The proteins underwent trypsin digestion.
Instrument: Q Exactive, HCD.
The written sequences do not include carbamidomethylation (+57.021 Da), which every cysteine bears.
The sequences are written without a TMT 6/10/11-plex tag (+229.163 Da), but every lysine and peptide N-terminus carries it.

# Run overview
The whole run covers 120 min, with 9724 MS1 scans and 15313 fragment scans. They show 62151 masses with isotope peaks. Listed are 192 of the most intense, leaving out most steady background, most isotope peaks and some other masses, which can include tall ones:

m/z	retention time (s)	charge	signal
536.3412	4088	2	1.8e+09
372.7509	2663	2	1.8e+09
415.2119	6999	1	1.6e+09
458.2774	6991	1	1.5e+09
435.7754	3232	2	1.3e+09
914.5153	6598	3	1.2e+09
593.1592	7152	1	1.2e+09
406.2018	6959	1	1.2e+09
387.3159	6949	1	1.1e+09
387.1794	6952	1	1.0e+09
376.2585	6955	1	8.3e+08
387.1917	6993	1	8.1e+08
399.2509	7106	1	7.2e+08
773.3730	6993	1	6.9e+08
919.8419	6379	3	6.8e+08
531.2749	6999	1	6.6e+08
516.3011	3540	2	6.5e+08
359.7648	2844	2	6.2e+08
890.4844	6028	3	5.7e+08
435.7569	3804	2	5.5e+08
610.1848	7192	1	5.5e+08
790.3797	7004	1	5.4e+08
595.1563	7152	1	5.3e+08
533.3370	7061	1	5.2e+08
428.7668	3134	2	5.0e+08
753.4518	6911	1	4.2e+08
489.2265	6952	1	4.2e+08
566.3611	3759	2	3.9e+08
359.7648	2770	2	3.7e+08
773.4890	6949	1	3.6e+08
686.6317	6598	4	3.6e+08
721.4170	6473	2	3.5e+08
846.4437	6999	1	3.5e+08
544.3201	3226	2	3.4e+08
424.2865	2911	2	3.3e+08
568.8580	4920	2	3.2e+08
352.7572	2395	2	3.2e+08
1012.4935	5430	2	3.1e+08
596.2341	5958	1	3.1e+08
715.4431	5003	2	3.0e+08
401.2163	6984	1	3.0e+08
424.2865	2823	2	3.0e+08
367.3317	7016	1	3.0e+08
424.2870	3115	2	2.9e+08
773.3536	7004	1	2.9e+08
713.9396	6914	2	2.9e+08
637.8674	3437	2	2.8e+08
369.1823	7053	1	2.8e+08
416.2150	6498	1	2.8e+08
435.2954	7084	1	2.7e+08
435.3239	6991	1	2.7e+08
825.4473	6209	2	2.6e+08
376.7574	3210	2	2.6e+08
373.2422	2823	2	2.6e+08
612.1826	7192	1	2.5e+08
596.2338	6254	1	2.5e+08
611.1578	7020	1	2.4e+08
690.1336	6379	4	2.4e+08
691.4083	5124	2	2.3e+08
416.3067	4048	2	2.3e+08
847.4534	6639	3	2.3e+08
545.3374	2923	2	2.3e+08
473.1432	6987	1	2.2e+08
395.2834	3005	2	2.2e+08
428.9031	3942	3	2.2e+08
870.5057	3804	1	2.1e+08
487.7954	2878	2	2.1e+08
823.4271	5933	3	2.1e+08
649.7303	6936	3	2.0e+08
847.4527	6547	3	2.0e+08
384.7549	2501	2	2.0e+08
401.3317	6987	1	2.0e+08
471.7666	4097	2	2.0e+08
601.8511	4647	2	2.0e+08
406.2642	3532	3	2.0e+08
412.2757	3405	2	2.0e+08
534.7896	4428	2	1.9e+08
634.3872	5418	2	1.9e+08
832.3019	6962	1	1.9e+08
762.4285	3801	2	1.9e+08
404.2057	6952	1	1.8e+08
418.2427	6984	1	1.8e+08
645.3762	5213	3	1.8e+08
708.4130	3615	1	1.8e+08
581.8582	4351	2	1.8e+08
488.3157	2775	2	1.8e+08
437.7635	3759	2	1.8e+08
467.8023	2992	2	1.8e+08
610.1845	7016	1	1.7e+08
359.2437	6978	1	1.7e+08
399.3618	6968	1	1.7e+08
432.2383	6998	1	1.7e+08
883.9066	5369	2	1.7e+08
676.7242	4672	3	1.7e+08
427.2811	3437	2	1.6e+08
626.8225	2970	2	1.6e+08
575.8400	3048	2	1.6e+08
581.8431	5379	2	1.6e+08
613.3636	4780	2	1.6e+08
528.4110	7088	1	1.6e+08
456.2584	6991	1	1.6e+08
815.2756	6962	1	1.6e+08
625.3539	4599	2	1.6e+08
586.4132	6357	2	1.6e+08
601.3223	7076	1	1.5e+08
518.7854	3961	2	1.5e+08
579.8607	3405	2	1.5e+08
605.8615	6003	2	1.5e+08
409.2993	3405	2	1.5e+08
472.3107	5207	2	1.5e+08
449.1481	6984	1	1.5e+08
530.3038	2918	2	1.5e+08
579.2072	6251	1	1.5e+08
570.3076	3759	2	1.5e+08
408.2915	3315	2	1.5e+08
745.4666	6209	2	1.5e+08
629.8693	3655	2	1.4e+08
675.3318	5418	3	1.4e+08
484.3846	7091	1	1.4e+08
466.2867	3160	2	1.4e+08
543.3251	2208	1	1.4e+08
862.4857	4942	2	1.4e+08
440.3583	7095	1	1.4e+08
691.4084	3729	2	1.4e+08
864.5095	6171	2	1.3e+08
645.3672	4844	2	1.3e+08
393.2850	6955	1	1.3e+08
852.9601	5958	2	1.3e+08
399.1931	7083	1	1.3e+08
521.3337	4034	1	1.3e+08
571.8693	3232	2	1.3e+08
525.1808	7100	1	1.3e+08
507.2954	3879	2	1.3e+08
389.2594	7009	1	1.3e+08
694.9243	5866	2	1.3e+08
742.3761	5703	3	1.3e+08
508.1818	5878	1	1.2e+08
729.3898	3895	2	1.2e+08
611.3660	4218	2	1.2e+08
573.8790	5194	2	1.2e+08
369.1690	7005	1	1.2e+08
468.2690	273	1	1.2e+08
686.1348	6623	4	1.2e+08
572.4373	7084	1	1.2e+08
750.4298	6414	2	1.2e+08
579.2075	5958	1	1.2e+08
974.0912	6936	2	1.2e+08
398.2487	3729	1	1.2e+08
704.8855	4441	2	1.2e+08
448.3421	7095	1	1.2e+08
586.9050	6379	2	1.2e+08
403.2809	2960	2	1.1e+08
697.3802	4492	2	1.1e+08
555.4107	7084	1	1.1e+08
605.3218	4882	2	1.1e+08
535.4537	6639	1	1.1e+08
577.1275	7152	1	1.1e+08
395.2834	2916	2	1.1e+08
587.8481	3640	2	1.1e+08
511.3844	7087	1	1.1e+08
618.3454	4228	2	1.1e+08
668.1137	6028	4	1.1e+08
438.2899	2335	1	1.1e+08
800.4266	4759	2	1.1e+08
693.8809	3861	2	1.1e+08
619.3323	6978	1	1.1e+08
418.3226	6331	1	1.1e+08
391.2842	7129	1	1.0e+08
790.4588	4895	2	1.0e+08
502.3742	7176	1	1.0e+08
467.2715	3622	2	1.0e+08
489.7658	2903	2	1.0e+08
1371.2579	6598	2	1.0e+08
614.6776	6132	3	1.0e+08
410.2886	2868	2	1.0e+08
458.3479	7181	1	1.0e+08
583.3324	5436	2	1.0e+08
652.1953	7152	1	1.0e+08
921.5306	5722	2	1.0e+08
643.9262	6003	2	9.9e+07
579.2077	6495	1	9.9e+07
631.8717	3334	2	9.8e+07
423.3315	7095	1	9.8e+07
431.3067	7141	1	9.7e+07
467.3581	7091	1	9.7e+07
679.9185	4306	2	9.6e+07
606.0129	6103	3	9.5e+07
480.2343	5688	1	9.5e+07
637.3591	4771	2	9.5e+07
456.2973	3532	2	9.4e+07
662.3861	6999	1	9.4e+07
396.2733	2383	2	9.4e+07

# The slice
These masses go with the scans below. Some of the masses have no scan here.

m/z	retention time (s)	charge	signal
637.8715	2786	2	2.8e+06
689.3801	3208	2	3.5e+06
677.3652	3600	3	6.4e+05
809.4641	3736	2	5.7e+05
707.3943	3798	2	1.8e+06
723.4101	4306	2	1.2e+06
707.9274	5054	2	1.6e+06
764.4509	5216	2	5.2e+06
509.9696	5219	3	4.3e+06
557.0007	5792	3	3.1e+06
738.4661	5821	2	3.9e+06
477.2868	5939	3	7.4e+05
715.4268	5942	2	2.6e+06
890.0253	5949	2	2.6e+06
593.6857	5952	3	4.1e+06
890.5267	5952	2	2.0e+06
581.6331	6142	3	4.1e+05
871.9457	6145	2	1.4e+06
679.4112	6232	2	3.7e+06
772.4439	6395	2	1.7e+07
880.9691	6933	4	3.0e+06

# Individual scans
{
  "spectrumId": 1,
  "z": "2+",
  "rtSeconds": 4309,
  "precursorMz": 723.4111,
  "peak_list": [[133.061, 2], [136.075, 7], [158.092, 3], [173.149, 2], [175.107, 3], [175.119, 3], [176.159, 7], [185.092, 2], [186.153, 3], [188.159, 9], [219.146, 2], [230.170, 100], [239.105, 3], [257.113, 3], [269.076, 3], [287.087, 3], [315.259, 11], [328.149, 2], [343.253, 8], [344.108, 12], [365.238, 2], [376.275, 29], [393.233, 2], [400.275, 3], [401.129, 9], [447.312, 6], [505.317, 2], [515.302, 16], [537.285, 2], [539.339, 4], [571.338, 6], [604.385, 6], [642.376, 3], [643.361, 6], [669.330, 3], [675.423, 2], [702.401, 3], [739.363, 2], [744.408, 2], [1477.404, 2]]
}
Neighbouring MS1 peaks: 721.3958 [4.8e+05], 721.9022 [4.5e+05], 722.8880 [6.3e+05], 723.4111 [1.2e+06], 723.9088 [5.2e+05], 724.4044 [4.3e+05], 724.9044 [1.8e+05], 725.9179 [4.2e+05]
Ranking:
* IGDQTYYK (confidence 90%)
Matched peaks: 230.17 (whole tag); 376.28 (y_1); 515.30 (b_3); 315.26 (a_1); 343.25 (b_1); 136.08 (Imm-Y); 643.36 (b_4); 539.34 (y_2); 702.40 (y_3); 400.28 (b_2); 744.41 (b_5)

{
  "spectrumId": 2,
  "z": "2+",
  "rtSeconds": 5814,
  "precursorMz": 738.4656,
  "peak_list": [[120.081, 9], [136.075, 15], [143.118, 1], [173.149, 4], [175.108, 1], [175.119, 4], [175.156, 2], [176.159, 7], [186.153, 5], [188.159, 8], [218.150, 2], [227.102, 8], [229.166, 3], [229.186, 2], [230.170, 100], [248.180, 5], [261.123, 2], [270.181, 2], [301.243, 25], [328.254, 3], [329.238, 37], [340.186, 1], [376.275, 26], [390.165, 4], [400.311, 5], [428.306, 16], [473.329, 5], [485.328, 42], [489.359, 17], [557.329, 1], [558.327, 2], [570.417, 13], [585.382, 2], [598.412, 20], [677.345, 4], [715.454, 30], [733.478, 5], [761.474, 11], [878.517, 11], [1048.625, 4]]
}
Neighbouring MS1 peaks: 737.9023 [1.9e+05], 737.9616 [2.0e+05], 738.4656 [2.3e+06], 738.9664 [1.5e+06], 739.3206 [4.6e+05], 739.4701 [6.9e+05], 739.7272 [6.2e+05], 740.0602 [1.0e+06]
Ranking:
* VVGIYPEIK (confidence 99%)
Matched peaks: 230.17 (whole tag); 485.33 (b_3); 329.24 (b_1); 715.45 (y_4); 376.28 (y_1); 301.24 (a_1); 598.41 (b_4); 489.36 (y_2); 428.31 (b_2); 136.08 (Imm-Y); 570.42 (a_4); 761.47 (b_5); 878.52 (y_5); 227.10 (PE internal); 733.48 (a_5); 400.31 (a_2); 390.17 (YPE internal); 1048.63 (y_7); 261.12 (YP internal); 270.18 (VGI internal); 340.19 (PEI internal)

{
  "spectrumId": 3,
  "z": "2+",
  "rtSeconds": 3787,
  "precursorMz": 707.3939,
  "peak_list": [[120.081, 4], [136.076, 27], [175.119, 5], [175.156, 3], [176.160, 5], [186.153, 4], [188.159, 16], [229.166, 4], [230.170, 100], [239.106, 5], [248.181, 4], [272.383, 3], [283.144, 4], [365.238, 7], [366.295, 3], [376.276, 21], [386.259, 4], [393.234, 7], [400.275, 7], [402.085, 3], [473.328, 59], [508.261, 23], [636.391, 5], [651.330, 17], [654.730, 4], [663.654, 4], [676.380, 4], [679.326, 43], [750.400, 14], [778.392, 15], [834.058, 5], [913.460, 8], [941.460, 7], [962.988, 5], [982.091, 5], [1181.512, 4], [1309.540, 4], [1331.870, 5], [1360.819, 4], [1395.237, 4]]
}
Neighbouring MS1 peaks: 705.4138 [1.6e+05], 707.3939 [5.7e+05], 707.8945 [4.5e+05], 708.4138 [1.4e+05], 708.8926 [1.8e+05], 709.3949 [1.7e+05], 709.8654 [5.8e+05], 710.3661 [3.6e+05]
Ranking:
* YDGNVYPK (confidence 99%)
Matched peaks: 230.17 (whole tag); 473.33 (y_2); 679.33 (b_4); 136.08 (Imm-Y); 508.26 (b_2); 376.28 (y_1); 651.33 (a_4); 778.39 (b_5); 750.40 (a_5); 913.46 (a_6); 365.24 (a_1); 393.23 (b_1); 941.46 (b_6); 636.39 (y_3)

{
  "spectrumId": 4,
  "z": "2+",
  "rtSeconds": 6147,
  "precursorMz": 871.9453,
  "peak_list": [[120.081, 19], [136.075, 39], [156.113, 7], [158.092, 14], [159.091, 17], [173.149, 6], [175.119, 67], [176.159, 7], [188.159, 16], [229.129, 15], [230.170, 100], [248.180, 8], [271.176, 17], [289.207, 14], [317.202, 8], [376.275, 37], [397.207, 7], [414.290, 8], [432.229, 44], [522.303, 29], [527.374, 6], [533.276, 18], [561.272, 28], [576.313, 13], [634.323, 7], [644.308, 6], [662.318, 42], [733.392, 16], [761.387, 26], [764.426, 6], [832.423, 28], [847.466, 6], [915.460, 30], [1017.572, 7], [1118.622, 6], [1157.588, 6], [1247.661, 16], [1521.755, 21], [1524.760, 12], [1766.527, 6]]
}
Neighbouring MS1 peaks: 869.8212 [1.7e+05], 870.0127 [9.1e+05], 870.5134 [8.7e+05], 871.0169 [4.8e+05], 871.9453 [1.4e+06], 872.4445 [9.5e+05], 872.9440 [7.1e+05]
Ranking:
* SDETVAM[Oxidation]IEAYLR (confidence 99%)
Matched peaks: 230.17 (whole tag); 175.12 (y_1); 432.23 (b_2); 662.32 (b_4); 136.08 (Imm-Y); 915.46 (b_7-CH4SO); 522.30 (y_4); 561.27 (b_3); 832.42 (b_6); 761.39 (b_5); 533.28 (a_3); 271.18 (y_2-NH3); 1247.66 (y_11-CH4SO); 733.39 (a_5); 158.09 (y_1-NH3); 289.21 (a_1); 317.20 (b_1); 634.32 (y_5-NH3); 1017.57 (y_9-CH4SO); 1118.62 (y_10-CH4SO); 644.31 (b_4-H2O); 1157.59 (b_9-CH4SO); 764.43 (y_6); 847.47 (y_7-CH4SO)

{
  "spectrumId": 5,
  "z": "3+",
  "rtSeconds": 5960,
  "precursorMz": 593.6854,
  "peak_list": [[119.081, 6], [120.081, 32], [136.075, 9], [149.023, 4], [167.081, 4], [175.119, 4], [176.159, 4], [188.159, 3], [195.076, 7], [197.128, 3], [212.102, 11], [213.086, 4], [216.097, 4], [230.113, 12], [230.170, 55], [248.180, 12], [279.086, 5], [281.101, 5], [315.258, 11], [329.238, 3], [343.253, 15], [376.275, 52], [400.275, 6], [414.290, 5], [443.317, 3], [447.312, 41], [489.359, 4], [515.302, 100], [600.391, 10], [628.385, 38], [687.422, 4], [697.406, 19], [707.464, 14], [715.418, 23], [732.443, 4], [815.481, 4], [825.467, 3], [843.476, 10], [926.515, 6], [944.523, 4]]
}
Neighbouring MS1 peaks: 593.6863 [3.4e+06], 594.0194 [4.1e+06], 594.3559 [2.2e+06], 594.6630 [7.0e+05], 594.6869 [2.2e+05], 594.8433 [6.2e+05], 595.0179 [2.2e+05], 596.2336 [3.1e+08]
Ranking:
* LGDLSQTQIFAK (confidence 99%)
Matched peaks: 515.30 (b_3); 230.17 (whole tag); 376.28 (y_1); 447.31 (y_2); 628.39 (b_4); 120.08 (Imm-F); 715.42 (b_5); 697.41 (b_5-H2O); 343.25 (b_1); 707.46 (y_4); 230.11 (QT internal); 212.10 (QT-H2O internal); 315.26 (a_1); 843.48 (b_6); 600.39 (a_4); 400.28 (b_2); 926.52 (b_7-H2O); 687.42 (a_5); 944.52 (b_7); 216.10 (SQ internal); 815.48 (a_6); 825.47 (b_6-H2O)

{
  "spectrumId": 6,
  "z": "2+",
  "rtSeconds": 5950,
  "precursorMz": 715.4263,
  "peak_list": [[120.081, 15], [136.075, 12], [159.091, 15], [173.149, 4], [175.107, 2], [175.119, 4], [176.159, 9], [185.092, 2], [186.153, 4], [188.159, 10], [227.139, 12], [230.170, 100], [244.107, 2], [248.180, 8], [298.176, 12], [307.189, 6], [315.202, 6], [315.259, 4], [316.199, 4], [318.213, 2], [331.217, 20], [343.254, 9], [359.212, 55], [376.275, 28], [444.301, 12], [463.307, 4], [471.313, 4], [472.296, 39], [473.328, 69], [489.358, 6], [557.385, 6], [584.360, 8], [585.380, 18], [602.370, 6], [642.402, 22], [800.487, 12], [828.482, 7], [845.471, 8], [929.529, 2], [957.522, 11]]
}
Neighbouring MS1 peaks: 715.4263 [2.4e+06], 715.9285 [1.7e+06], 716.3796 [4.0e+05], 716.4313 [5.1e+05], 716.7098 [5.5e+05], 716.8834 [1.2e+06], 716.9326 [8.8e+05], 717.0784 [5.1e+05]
Ranking:
* ELLGWEPK (confidence 99%)
Matched peaks: 230.17 (whole tag); 473.33 (y_2); 359.21 (b_1); 472.30 (b_2); 376.28 (y_1); 642.40 (b_4); 331.22 (a_1); 585.38 (b_3); 159.09 (Imm-W); 444.30 (a_2); 800.49 (a_5); 957.52 (b_6); 845.47 (y_5); 584.36 (y_3-H2O); 828.48 (b_5); 557.39 (a_3); 602.37 (y_3); 244.11 (GW internal); 929.53 (a_6)

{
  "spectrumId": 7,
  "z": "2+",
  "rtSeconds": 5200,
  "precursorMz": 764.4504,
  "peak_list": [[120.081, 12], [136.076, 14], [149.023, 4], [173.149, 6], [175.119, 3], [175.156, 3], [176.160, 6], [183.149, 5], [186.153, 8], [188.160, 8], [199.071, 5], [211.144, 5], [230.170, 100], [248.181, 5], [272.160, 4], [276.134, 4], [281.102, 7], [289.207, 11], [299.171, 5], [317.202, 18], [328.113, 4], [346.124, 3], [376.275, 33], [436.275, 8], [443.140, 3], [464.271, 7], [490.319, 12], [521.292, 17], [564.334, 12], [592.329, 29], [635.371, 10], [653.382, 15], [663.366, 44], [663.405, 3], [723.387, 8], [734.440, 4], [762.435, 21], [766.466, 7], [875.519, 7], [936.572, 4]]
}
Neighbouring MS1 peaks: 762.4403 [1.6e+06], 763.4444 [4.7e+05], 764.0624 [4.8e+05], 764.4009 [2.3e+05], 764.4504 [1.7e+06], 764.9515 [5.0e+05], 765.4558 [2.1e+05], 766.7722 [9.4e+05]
Ranking:
* SFGAAVIYNK (confidence 99%)
Matched peaks: 230.17 (whole tag); 663.37 (b_5); 376.28 (y_1); 592.33 (b_4); 762.44 (b_6); 317.20 (b_1); 521.29 (b_3); 653.38 (y_3); 136.08 (Imm-Y); 564.33 (a_4); 490.32 (y_2); 120.08 (Imm-F); 289.21 (a_1); 635.37 (y_3-H2O); 436.28 (a_2); 875.52 (b_7); 464.27 (b_2); 766.47 (y_4); 299.17 (GAAV internal); 734.44 (a_6); 936.57 (y_6); 276.13 (FGA internal)

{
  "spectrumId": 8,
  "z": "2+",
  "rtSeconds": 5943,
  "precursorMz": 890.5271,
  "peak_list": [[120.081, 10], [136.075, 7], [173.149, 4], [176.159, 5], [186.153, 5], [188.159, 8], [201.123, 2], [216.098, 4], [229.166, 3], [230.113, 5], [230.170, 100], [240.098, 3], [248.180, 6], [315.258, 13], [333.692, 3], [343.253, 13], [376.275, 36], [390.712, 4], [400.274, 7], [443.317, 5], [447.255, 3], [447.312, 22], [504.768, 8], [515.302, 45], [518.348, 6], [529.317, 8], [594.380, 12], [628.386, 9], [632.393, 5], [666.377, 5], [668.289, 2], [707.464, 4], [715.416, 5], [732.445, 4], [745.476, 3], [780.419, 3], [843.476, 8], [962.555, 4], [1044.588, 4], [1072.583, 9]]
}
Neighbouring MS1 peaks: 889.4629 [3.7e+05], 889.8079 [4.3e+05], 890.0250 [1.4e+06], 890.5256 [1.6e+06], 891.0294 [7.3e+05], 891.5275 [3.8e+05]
Ranking:
* LGDLSQTQIFAK picked at isotope +1 (confidence 99%)
Matched peaks: 230.17 (whole tag); 515.30 (b_3); 376.28 (y_1); 447.31 (y_2); 343.25 (b_1); 315.26 (a_1); 594.38 (y_3); 120.08 (Imm-F); 628.39 (b_4); 1072.58 (b_8); 843.48 (b_6); 400.27 (b_2); 230.11 (QT internal); 715.42 (b_5); 707.46 (y_4); 216.10 (SQ internal); 1044.59 (a_8); 201.12 (LS internal)

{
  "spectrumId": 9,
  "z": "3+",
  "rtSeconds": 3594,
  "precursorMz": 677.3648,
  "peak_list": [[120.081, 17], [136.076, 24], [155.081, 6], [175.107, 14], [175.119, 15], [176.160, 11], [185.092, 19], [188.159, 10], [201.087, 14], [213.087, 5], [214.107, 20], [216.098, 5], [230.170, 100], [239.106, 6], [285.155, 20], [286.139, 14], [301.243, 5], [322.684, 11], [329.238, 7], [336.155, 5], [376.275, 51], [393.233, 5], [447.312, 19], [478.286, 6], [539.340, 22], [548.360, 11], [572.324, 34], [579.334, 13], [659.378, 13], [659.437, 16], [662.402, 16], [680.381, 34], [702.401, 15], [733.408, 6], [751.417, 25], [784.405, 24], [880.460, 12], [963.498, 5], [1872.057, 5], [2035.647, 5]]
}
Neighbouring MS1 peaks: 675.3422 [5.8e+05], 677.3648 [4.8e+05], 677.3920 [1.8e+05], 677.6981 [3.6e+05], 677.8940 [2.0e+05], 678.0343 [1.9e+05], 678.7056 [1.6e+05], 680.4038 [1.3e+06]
Ranking:
* TFTTAETTTNANTAK (confidence 99%)
Matched peaks: 230.17 (whole tag); 376.28 (y_1); 680.38 (b_4); 751.42 (b_5); 447.31 (y_2); 120.08 (Imm-F); 662.40 (y_4); 579.33 (b_3); 880.46 (b_6); 548.36 (y_3); 478.29 (b_2); 733.41 (b_5-H2O); 963.50 (b_7-H2O)

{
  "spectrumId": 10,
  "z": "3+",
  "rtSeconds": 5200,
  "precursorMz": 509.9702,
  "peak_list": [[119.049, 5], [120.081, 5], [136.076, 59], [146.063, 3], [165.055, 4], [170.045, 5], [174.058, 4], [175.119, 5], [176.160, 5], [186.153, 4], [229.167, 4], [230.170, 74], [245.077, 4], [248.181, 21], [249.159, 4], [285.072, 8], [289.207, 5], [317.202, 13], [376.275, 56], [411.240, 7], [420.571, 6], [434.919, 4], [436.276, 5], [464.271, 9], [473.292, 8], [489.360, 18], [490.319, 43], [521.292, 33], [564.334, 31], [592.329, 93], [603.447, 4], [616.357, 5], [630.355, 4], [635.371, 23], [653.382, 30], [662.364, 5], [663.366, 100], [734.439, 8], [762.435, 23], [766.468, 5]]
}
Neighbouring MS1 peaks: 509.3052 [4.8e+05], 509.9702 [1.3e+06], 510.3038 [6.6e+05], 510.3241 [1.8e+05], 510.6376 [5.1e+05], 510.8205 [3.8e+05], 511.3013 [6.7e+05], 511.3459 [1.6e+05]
The same neutral mass as scan 7, at another charge and at about the same time. The peaks in common include that scan's b_3, b_4, b_5, b_6, y_1, y_2, y_3 and y_4.
Ranking:
* SFGAAVIYNK (confidence 99%)
Matched peaks: 663.37 (b_5); 592.33 (b_4); 230.17 (whole tag); 136.08 (Imm-Y); 376.28 (y_1); 490.32 (y_2); 521.29 (b_3); 564.33 (a_4); 653.38 (y_3); 762.44 (b_6); 635.37 (y_3-H2O); 317.20 (b_1); 464.27 (b_2); 734.44 (a_6); 473.29 (y_2-NH3); 120.08 (Imm-F); 289.21 (a_1); 766.47 (y_4); 436.28 (a_2)

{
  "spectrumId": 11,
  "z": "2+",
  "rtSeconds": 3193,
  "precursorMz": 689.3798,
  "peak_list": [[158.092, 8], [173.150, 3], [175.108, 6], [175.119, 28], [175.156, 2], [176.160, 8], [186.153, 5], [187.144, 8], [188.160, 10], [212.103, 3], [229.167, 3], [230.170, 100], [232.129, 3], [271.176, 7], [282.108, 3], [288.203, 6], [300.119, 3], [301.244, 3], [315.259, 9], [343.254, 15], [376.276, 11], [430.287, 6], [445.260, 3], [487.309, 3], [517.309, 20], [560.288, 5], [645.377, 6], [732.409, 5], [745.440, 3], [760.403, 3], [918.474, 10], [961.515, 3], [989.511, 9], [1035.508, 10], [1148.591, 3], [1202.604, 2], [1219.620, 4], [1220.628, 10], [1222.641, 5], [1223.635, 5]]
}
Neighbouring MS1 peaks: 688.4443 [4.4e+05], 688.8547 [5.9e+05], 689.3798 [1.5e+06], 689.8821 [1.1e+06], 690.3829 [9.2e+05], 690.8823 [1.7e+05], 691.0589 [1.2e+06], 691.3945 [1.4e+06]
Ranking:
* LSGTGSEGATIR (confidence 99%)
Matched peaks: 230.17 (whole tag); 175.12 (y_1); 517.31 (y_5); 343.25 (b_1); 918.47 (b_8); 1035.51 (y_11); 315.26 (a_1); 989.51 (b_9); 158.09 (y_1-NH3); 271.18 (y_2-NH3); 430.29 (b_2); 288.20 (y_2); 645.38 (b_5); 732.41 (b_6); 487.31 (b_3); 961.52 (a_9)

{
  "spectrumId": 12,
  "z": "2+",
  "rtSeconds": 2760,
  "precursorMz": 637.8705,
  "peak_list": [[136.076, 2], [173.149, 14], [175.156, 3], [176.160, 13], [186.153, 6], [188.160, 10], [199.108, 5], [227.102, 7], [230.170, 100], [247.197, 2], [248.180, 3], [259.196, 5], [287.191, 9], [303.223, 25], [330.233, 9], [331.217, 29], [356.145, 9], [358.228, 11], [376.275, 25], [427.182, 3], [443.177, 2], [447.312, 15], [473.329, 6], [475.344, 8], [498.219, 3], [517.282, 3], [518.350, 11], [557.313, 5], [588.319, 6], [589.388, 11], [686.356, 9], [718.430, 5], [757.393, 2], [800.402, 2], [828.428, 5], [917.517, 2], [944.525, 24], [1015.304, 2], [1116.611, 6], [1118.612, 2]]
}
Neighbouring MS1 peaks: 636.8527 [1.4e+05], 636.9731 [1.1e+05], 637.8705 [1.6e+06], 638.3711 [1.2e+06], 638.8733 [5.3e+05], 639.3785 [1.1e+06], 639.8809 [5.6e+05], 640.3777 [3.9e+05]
Ranking:
* TPEEAAAK (confidence 99%)
Matched peaks: 230.17 (whole tag); 331.22 (b_1); 376.28 (y_1); 303.22 (a_1); 944.53 (y_7); 447.31 (y_2); 518.35 (y_3); 589.39 (y_4); 686.36 (b_4); 356.15 (PEE internal); 718.43 (y_5); 557.31 (b_3); 828.43 (b_6); 427.18 (PEEA internal); 498.22 (PEEAA internal); 757.39 (b_5)

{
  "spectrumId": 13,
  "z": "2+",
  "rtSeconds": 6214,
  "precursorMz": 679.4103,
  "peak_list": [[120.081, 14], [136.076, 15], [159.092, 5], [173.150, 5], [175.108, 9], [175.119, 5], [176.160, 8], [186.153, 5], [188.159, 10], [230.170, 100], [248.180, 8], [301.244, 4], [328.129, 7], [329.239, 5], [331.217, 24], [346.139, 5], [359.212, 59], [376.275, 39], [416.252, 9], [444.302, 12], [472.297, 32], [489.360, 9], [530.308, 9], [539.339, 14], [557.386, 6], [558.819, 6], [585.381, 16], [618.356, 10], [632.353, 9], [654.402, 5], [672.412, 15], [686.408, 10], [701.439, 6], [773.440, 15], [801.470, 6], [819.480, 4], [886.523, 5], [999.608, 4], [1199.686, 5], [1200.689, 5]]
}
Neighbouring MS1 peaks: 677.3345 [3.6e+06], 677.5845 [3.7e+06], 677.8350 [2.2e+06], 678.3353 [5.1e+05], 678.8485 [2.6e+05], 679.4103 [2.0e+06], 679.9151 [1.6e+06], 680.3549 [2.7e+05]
Ranking:
* ELLSFYK (confidence 90%)
Matched peaks: 230.17 (whole tag); 359.21 (b_1); 376.28 (y_1); 472.30 (b_2); 331.22 (a_1); 585.38 (b_3); 672.41 (b_4); 773.44 (y_4); 136.08 (Imm-Y); 120.08 (Imm-F); 539.34 (y_2); 444.30 (a_2); 686.41 (y_3); 557.39 (a_3); 801.47 (b_5-H2O); 654.40 (b_4-H2O); 886.52 (y_5); 999.61 (y_6); 819.48 (b_5)

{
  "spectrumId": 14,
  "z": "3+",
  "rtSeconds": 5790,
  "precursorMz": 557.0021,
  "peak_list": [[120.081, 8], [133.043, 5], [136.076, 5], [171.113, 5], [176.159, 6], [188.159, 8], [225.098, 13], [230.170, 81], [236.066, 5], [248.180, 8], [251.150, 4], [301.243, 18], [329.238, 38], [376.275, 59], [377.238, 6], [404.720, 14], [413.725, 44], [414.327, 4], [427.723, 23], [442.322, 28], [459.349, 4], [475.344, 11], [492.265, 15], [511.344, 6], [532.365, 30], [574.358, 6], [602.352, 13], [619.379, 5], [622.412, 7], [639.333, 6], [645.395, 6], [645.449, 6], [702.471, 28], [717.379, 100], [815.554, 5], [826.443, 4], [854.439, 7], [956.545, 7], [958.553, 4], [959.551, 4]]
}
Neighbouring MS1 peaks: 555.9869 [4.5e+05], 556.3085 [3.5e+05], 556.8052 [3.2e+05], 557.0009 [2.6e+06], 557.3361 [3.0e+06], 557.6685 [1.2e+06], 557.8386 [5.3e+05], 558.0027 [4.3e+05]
Ranking:
* VICDHLGLGVK (confidence 99%)
Matched peaks: 717.38 (b_4); 230.17 (whole tag); 376.28 (y_1); 329.24 (b_1); 532.37 (y_3); 442.32 (b_2); 702.47 (y_5); 427.72 (b_5++); 301.24 (a_1); 602.35 (b_3); 475.34 (y_2); 854.44 (b_5); 645.45 (y_4); 574.36 (a_3); 815.55 (y_6); 133.04 (Imm-C(cam)); 171.11 (LG internal); 251.15 (HL internal); 826.44 (a_5); 414.33 (a_2)

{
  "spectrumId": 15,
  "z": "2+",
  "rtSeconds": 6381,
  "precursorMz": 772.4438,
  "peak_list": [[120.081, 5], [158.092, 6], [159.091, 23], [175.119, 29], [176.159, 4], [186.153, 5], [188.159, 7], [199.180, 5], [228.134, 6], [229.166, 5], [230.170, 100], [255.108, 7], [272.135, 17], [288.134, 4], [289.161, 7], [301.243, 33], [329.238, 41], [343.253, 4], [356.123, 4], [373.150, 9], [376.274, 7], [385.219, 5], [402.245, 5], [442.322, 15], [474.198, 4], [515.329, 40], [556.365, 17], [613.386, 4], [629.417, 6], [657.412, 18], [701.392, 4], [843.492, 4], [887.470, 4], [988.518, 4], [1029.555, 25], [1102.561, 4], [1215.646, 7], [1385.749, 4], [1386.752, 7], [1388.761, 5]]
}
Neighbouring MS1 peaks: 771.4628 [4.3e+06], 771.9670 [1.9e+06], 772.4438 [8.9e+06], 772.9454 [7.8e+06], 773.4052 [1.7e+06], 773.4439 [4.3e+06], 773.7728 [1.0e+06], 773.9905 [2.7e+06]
Ranking:
* VINTWADIINR (confidence 99%)
Matched peaks: 230.17 (whole tag); 329.24 (b_1); 515.33 (y_4); 301.24 (a_1); 175.12 (y_1); 1029.56 (b_7); 159.09 (Imm-W); 657.41 (b_4); 272.14 (y_2-NH3); 556.37 (b_3); 442.32 (b_2); 373.15 (WAD internal); 1215.65 (y_10); 289.16 (y_2); 228.13 (IN internal); 158.09 (y_1-NH3); 629.42 (a_4); 402.25 (y_3); 385.22 (y_3-NH3); 1102.56 (y_9); 843.49 (b_5); 887.47 (y_7); 288.13 (TW internal); 474.20 (TWAD internal); 701.39 (y_6); 988.52 (y_8)

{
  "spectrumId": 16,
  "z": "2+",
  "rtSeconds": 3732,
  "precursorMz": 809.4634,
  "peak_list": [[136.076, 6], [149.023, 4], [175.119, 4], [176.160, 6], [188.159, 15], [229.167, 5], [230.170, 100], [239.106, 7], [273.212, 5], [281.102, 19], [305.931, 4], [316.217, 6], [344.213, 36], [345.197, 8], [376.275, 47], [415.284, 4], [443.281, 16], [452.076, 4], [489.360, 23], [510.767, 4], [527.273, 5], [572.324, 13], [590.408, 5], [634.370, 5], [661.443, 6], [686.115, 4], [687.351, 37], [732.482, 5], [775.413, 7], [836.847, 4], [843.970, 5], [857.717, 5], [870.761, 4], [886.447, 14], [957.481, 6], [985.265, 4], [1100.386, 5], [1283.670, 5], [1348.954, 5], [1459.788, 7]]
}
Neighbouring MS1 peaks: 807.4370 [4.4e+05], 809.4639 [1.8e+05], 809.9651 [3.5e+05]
Ranking:
* NVEDAQAATLK (confidence 99%)
Matched peaks: 230.17 (whole tag); 376.28 (y_1); 687.35 (b_4); 344.21 (b_1); 489.36 (y_2); 443.28 (b_2); 886.45 (b_6); 572.32 (b_3); 957.48 (b_7); 661.44 (y_4); 316.22 (a_1); 732.48 (y_5); 590.41 (y_3); 415.28 (a_2)

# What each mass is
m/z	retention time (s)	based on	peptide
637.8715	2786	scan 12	TPEEAAAK
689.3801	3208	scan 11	LSGTGSEGATIR
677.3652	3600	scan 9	TFTTAETTTNANTAK
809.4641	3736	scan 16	NVEDAQAATLK
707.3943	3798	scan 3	YDGNVYPK
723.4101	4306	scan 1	IGDQTYYK
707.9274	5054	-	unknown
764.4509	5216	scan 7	SFGAAVIYNK
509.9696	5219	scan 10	SFGAAVIYNK
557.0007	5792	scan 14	VICDHLGLGVK
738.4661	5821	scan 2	VVGIYPEIK
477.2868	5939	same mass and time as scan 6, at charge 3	ELLGWEPK
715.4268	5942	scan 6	ELLGWEPK
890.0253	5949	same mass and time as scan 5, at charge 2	LGDLSQTQIFAK
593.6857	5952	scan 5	LGDLSQTQIFAK
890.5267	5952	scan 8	LGDLSQTQIFAK picked at isotope +1
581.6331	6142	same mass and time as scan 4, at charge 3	SDETVAM[Oxidation]IEAYLR
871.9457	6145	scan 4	SDETVAM[Oxidation]IEAYLR
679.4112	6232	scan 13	ELLSFYK
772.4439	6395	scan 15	VINTWADIINR
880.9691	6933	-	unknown